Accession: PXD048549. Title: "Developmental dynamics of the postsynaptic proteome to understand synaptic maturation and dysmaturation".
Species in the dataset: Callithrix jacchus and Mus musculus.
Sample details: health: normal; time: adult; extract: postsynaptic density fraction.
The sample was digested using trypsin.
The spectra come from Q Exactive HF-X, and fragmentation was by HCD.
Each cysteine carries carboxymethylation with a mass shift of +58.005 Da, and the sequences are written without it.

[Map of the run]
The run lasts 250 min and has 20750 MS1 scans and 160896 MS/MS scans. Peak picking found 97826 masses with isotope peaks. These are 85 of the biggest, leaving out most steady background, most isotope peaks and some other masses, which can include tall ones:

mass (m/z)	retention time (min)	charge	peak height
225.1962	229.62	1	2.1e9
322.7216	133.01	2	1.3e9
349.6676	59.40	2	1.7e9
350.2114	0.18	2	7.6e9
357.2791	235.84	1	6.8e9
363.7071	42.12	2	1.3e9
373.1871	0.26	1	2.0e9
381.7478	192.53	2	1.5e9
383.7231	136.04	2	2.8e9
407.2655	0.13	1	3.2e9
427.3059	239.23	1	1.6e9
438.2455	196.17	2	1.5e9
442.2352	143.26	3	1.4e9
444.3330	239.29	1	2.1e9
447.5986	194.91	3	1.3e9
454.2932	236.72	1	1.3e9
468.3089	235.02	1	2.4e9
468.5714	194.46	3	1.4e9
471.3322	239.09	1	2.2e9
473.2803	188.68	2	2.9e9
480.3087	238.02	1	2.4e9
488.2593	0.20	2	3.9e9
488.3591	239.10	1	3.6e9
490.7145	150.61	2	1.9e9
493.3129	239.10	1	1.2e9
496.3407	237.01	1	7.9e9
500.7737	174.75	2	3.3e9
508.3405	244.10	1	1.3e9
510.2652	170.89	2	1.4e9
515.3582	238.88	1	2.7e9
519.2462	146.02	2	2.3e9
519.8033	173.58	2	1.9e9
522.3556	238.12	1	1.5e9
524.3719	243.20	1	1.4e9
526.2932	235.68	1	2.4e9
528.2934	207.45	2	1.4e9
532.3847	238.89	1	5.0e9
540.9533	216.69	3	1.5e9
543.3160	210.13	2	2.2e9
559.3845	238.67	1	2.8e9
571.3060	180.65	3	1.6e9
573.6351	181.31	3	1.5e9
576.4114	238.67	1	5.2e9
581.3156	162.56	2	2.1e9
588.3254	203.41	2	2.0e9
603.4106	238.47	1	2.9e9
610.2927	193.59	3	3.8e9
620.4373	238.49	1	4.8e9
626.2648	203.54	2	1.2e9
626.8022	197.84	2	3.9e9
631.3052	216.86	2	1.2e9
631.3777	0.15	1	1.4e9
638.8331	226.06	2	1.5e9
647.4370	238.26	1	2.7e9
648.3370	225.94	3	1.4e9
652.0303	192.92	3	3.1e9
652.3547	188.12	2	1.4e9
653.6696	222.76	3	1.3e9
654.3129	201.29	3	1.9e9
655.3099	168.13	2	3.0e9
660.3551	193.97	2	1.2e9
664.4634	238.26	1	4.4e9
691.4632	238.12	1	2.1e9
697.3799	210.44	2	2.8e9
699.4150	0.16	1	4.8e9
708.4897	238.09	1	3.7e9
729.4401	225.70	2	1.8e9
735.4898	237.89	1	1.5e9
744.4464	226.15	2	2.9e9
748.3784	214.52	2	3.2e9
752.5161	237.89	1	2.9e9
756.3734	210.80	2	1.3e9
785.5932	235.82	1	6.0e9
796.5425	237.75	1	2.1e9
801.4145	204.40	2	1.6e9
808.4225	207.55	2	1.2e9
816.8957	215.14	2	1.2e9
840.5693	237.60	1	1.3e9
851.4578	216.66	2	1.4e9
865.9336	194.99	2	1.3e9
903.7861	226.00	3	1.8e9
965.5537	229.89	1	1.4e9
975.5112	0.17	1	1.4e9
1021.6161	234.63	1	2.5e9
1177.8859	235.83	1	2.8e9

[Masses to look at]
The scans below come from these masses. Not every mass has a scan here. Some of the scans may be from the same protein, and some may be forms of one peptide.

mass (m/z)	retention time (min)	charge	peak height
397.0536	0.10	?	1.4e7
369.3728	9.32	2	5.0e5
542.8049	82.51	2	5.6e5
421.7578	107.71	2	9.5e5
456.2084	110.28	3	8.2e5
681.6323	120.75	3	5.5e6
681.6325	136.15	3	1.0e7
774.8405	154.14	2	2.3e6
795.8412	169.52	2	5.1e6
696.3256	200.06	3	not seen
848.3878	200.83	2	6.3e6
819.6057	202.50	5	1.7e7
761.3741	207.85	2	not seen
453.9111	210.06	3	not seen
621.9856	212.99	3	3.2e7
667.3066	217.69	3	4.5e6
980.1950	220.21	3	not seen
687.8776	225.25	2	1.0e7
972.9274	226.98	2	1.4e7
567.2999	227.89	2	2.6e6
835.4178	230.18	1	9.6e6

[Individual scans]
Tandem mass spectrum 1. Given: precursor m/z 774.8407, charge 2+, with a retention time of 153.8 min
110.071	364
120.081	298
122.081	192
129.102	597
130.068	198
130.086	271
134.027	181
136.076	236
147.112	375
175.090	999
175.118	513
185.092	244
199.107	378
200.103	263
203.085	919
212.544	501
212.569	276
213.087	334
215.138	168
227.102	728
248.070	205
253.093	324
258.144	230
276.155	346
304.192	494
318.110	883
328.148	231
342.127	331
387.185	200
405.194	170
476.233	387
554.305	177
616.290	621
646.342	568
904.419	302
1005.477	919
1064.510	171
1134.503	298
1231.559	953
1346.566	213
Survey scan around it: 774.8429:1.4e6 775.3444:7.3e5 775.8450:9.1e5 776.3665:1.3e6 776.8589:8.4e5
Candidate: MADPETEEGLAEEK
Chance of being right: 99%
Peaks accounted for: 175.090 -> a2; 1231.559 -> y11; 203.085 -> b2; 1005.477 -> y9; 318.110 -> b3; 227.102 -> internal PE; 616.290 -> y11++; 129.102 -> y1-H2O; 646.342 -> y6; 476.233 -> y4; 199.107 -> internal PE-CO; 147.112 -> y1; 276.155 -> y2; 213.087 -> internal DP; 342.127 -> internal DPE; 904.419 -> y8; 1134.503 -> y10; 130.086 -> y1-NH3; 185.092 -> internal DP-CO; 328.148 -> internal PET; 258.144 -> y2-H2O; 387.185 -> y3-H2O; 405.194 -> y3

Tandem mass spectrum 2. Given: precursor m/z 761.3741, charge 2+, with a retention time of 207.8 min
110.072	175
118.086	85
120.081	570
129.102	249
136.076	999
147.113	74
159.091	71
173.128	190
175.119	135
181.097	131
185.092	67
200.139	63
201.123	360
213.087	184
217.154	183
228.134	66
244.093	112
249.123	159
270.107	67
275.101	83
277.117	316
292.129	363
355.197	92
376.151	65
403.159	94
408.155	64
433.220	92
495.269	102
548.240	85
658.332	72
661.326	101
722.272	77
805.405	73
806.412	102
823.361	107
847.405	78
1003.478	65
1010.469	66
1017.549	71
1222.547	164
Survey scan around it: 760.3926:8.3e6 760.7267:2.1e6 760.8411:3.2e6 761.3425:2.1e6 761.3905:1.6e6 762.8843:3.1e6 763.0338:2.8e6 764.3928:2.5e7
Candidate: SLVPDYWIDGSNR
Chance of being right: 99%
Peaks accounted for: 136.076 -> imm Y; 201.123 -> b2; 173.128 -> a2; 1222.547 -> y10; 175.119 -> y1; 661.326 -> y6; 433.220 -> y4; 548.240 -> y5; 847.405 -> y7; 159.091 -> imm W; 1010.469 -> y8; 376.151 -> internal PDY

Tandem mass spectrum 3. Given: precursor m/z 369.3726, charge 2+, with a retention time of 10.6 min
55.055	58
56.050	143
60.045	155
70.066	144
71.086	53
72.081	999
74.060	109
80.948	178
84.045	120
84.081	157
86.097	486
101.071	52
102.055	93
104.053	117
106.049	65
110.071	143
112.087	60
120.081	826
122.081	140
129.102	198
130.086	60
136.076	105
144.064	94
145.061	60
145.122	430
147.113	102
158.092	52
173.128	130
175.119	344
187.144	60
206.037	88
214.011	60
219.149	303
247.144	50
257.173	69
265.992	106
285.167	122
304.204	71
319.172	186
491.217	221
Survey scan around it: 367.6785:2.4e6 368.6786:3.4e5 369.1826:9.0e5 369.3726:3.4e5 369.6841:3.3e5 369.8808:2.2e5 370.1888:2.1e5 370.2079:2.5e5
Candidate: no confident match

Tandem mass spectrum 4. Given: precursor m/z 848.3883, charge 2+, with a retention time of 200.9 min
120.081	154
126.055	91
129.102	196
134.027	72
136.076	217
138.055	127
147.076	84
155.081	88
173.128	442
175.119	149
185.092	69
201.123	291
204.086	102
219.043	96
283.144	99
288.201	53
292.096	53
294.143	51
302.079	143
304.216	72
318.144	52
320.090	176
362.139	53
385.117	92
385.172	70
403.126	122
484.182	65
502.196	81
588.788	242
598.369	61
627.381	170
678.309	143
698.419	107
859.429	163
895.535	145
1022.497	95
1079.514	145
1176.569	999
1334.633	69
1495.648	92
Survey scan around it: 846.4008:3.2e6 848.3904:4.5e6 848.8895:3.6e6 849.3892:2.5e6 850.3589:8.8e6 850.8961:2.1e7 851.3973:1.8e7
Candidate: TVCGTPGYCAPEILR
Chance of being right: 99%
Peaks accounted for: 1176.569 -> y10; 173.128 -> a2; 201.123 -> b2; 588.788 -> y10++; 136.076 -> imm Y; 320.090 -> internal CGT; 627.381 -> y5; 859.429 -> y7; 175.119 -> y1; 1079.514 -> y9; 302.079 -> internal CGT-H2O; 698.419 -> y6; 219.043 -> internal CG; 1022.497 -> y8; 1495.648 -> y13; 155.081 -> internal PG; 502.196 -> b5-H2O; 1334.633 -> y12; 362.139 -> b3; 288.201 -> y2; 318.144 -> internal PGY

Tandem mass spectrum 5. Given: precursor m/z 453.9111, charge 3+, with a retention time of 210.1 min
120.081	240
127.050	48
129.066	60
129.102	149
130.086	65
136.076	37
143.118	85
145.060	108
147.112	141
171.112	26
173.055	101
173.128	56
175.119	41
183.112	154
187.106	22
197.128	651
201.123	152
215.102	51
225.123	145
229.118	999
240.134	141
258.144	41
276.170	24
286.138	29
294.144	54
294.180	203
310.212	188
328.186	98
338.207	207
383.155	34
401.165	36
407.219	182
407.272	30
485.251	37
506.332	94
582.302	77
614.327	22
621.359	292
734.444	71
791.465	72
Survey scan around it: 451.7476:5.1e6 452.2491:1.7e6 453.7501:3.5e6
Candidate: KIQFNFPYFR
Chance of being right: 90%
Peaks accounted for: 120.081 -> imm F; 582.302 -> y4; 175.119 -> y1; 136.076 -> imm Y; 485.251 -> y3; 614.327 -> b5-NH3

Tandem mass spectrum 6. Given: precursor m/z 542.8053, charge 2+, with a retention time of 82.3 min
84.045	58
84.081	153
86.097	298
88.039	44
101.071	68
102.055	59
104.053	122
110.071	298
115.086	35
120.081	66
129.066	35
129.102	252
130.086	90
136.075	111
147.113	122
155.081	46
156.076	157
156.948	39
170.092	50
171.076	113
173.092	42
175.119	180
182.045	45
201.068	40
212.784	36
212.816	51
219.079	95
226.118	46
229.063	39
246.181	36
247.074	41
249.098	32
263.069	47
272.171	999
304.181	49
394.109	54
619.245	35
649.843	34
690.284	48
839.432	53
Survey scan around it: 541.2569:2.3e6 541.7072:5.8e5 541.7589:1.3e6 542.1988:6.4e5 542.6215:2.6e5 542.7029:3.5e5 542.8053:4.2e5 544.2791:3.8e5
Candidate: no confident match

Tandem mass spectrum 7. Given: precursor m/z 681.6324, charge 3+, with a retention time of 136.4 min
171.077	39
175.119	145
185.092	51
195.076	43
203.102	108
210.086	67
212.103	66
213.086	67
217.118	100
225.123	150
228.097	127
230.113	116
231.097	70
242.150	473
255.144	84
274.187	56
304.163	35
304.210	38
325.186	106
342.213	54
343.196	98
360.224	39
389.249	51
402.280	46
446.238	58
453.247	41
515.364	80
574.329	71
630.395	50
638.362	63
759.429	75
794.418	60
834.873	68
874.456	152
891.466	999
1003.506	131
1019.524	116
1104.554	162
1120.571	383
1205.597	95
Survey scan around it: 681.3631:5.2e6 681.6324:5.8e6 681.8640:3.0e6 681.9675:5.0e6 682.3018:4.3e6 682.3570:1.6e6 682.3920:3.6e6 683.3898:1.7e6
Candidate: GSTESCNTTTEDEDLKVR
Chance of being right: 99%
Peaks accounted for: 1104.554 -> y9; 874.456 -> y7; 175.119 -> y1; 1003.506 -> y8; 228.097 -> b3-H2O; 1205.597 -> y10; 515.364 -> y4; 759.429 -> y6; 834.873 -> y14++; 274.187 -> y2; 630.395 -> y5; 402.280 -> y3
Likely interfering peptide: IQTQPGYANTLR, 2+, precursor 681.36. Ions: 242.150 -> b2; 343.196 -> b3; 389.249 -> y3; 574.329 -> y5; 794.418 -> y7; 891.466 -> y8; 1019.524 -> y9; 1120.571 -> y10

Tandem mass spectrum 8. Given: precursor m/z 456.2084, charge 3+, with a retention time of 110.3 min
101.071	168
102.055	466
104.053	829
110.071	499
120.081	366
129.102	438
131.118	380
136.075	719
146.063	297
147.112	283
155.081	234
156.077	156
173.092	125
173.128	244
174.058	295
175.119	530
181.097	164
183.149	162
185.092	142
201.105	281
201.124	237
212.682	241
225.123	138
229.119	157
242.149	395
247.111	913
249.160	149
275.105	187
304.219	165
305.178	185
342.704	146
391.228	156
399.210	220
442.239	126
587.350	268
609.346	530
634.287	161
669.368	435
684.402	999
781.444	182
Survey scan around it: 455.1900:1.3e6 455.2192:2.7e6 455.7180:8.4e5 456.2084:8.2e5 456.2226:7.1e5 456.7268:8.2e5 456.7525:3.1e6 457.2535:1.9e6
Candidate: EAPDGCPDHVLR
Chance of being right: 60%
Peaks accounted for: 175.119 -> y1; 110.071 -> imm H; 102.055 -> a1; 173.092 -> a2

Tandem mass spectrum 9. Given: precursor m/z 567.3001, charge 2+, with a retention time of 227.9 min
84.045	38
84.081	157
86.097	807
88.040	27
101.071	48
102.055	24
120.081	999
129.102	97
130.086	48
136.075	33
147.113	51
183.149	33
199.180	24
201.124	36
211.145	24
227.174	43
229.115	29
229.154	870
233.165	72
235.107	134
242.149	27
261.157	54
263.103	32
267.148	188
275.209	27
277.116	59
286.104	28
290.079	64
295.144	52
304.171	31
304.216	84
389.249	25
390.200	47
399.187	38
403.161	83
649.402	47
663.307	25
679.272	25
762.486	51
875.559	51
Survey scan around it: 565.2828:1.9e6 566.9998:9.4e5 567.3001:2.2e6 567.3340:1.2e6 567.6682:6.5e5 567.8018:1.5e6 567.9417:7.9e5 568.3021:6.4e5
Candidate: FELCQLLPL
Chance of being right: 95%
Peaks accounted for: 120.081 -> imm F; 229.154 -> y2; 86.097 -> imm L/I; 290.079 -> internal CQ; 277.116 -> b2; 101.071 -> imm Q; 390.200 -> b3; 227.174 -> internal LL; 84.045 -> imm E-H2O; 242.149 -> internal QL; 679.272 -> b5; 102.055 -> imm E; 199.180 -> internal LL-CO; 211.145 -> y2-H2O

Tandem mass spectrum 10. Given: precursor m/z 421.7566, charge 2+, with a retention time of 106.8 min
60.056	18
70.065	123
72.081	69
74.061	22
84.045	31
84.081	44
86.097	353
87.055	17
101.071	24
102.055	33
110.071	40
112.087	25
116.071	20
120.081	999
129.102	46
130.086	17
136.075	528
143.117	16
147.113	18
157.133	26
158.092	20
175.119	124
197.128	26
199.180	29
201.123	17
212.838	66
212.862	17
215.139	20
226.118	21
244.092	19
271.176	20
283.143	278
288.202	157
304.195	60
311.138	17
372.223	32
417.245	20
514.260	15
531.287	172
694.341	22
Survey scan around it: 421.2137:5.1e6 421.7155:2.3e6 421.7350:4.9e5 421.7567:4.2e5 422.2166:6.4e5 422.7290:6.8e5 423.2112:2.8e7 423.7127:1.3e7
Candidate: no peptide assigned

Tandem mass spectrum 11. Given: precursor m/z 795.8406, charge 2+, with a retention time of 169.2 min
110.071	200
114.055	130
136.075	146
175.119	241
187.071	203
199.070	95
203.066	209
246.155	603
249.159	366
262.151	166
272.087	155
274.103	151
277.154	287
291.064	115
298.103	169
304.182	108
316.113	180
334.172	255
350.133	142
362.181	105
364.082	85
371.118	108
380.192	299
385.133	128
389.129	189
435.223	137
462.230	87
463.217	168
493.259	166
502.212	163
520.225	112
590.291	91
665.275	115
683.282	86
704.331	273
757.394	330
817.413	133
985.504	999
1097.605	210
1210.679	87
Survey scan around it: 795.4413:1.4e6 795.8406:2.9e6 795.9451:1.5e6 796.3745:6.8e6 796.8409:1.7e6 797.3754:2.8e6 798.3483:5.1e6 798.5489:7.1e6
Candidate: [Acetyl]-ASDCEPALNQAESR
Chance of being right: 99%
Peaks accounted for: 985.504 -> y9; 704.331 -> y6; 175.119 -> y1; 316.113 -> b3; 298.103 -> b3-H2O; 493.259 -> y9++; 262.151 -> y2; 817.413 -> y7; 114.055 -> b1; 590.291 -> y5; 462.230 -> y4; 364.082 -> internal SDC

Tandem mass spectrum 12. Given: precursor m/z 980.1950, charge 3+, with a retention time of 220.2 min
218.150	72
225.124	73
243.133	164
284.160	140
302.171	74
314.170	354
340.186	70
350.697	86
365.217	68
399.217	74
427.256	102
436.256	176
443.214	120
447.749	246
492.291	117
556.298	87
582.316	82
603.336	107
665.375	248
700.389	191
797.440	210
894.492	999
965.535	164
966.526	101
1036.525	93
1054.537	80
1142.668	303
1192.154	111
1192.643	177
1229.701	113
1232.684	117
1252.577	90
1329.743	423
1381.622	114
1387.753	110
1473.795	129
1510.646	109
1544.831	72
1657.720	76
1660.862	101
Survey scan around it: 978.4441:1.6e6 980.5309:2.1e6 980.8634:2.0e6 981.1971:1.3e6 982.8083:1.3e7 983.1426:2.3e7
Candidate: ALELEPLELEGSLAGSPPGLAPPPPPPHR
Chance of being right: 90%
Peaks accounted for: 894.492 -> y8; 1329.743 -> y13; 314.170 -> b3; 665.375 -> y13++; 447.749 -> y8++; 797.440 -> y7; 700.389 -> y6; 436.256 -> internal PPGLA; 965.535 -> y9; 243.133 -> internal LE; 1473.795 -> y15; 1232.684 -> y12; 1192.154 -> y24++; 603.336 -> y5; 427.256 -> b4; 556.298 -> b5; 350.697 -> y6++; 582.316 -> internal PLELE; 302.171 -> y5++; 225.124 -> internal LE-H2O; 1544.831 -> y16; 340.186 -> internal LEP; 365.217 -> internal PPGL

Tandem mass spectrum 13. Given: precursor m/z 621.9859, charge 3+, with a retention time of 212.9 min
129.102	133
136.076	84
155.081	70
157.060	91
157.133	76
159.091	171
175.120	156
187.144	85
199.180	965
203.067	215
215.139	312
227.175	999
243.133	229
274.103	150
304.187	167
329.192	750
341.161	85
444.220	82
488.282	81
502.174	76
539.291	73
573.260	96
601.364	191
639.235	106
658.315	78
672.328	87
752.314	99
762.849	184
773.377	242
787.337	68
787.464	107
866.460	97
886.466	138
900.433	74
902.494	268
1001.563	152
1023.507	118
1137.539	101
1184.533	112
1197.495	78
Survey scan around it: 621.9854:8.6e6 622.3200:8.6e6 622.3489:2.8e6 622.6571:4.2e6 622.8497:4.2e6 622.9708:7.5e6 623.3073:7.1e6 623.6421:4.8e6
Candidate: LLLPGWCHLTVEDGPR
Chance of being right: 99%
Peaks accounted for: 227.175 -> b2; 199.180 -> a2; 329.192 -> y3; 215.139 -> internal LT; 773.377 -> y7; 762.849 -> y13++; 159.091 -> imm W; 175.120 -> y1; 886.466 -> y8; 1023.507 -> y9; 1184.533 -> y10; 639.235 -> internal PGWCH; 752.314 -> internal PGWCHL; 573.260 -> y5; 672.328 -> y6; 187.144 -> internal LT-CO; 341.161 -> internal PGW; 444.220 -> y4; 502.174 -> internal PGWC; 155.081 -> internal PG

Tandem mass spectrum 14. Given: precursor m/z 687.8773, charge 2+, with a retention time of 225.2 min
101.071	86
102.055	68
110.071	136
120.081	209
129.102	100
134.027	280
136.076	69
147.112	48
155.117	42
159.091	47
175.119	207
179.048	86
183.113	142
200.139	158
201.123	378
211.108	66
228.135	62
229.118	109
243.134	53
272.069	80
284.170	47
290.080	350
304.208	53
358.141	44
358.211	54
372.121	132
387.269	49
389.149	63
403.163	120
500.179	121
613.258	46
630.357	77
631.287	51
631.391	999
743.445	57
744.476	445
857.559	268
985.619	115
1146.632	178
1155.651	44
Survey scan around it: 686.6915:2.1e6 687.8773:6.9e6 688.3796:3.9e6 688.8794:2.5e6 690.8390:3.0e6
Candidate: EVCQLLPFLVR
Chance of being right: 99%
Peaks accounted for: 631.391 -> y5; 744.476 -> y6; 201.123 -> a2; 290.080 -> internal CQ; 857.559 -> y7; 120.081 -> imm F; 175.119 -> y1; 1146.632 -> y9; 372.121 -> b3-H2O; 500.179 -> b4-H2O; 403.163 -> internal CQL; 985.619 -> y8; 229.118 -> b2; 101.071 -> imm Q; 102.055 -> a1; 211.108 -> b2-H2O; 389.149 -> internal VCQ; 358.211 -> internal LPF; 387.269 -> y3; 613.258 -> b5-H2O

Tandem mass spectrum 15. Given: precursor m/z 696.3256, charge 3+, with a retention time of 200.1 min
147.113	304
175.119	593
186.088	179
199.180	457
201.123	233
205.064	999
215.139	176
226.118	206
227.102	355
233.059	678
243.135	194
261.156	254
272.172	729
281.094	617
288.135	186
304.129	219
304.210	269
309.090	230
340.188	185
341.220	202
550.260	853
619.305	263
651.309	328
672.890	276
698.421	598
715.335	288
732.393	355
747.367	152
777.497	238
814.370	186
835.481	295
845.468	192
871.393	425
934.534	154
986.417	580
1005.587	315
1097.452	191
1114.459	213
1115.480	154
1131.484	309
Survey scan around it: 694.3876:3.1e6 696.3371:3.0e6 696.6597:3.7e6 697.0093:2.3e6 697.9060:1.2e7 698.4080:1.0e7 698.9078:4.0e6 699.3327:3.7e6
Candidate: ACFCSDPELAVHPQVLNK
Chance of being right: 90%
Peaks accounted for: 205.064 -> a2; 233.059 -> b2; 698.421 -> y6; 1005.587 -> y9; 147.113 -> y1; 835.481 -> y7; 672.890 -> y12++; 261.156 -> y2; 341.220 -> internal QVL; 340.188 -> internal PEL

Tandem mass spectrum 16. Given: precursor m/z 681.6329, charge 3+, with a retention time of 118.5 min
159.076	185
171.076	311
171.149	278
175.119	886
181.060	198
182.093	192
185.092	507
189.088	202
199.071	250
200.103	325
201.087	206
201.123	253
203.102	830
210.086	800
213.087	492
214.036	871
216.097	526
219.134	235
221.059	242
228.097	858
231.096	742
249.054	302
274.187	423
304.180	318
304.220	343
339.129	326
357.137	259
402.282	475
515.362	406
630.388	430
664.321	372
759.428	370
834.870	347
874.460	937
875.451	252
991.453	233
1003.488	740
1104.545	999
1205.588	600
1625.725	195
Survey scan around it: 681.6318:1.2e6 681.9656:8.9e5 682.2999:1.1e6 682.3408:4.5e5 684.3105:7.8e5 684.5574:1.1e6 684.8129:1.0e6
Same precursor as scan 7, but 18 min earlier. Shared peaks include that scan's y4, y5, y6, y7, y8, y9, y10 and y14++.
Candidate: GSTESCNTTTEDEDLKVR
Chance of being right: 99%
Peaks accounted for: 1104.545 -> y9; 874.460 -> y7; 175.119 -> y1; 228.097 -> b3-H2O; 203.102 -> internal TT; 231.096 -> internal TE; 1003.488 -> y8; 1205.588 -> y10; 216.097 -> internal NT; 185.092 -> internal TT-H2O; 213.087 -> internal TE-H2O; 402.282 -> y3; 630.388 -> y5; 274.187 -> y2; 515.362 -> y4; 759.428 -> y6; 834.870 -> y14++; 249.054 -> internal SC; 357.137 -> b4-H2O; 221.059 -> internal SC-CO

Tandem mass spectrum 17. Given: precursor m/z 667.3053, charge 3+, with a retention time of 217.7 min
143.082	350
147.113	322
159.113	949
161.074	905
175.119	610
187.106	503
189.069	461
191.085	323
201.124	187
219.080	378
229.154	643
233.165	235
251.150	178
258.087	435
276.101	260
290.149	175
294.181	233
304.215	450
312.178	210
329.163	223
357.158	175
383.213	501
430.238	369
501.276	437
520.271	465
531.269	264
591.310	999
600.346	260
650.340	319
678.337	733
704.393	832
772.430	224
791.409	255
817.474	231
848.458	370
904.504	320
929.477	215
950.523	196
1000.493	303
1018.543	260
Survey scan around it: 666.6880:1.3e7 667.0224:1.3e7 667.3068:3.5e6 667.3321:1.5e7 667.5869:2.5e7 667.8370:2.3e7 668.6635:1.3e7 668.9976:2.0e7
Candidate: SMIDDTYQCLTAVAGTPR
Chance of being right: 90%
Peaks accounted for: 175.119 -> y1; 501.276 -> y5; 219.080 -> b2; 430.238 -> y4; 191.085 -> a2; 600.346 -> y6; 772.430 -> y8

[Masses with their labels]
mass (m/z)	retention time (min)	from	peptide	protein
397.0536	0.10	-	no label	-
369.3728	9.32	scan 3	no label	-
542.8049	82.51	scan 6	no label	-
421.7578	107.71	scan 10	no label	-
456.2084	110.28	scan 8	EAPDGCPDHVLR (uncertain)	NCDN, if the peptide is right
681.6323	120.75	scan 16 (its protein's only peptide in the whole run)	GSTESCNTTTEDEDLKVR	CAMK2G (rests on one peptide)
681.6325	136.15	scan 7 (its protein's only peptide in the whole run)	GSTESCNTTTEDEDLKVR	CAMK2G (rests on one peptide)
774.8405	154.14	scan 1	MADPETEEGLAEEK	CAMK4
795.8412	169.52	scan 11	[Acetyl]-ASDCEPALNQAESR	NCDN
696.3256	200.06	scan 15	ACFCSDPELAVHPQVLNK	NCDN
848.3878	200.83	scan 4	TVCGTPGYCAPEILR	CAMK4
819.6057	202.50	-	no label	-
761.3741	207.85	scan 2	SLVPDYWIDGSNR	CAMK4
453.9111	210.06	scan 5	KIQFNFPYFR	Clcn6
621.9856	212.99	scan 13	LLLPGWCHLTVEDGPR	NCDN
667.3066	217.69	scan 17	SMIDDTYQCLTAVAGTPR	NCDN
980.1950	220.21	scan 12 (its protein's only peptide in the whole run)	ALELEPLELEGSLAGSPPGLAPPPPPPHR	PRR7 (rests on one peptide)
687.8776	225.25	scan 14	EVCQLLPFLVR	NCDN
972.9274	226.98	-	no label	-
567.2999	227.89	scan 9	FELCQLLPL	NCDN
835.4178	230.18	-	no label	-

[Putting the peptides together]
- Scans 1, 2 and 4: 3 peptides of Calcium/calmodulin-dependent protein kinase type IV (CAMK4, F7I122). These scans cover residues 27-39, 200-214 and 427-440 of its 473 residues.
- Scans 9, 11, 13, 14, 15 and 17: 6 peptides of Neurochondrin (NCDN, F7IQN7). These scans cover residues 43-56, 136-153, 174-191, 262-270, 437-447 and 487-502 of its 753 residues. Scan 8 may belong here too.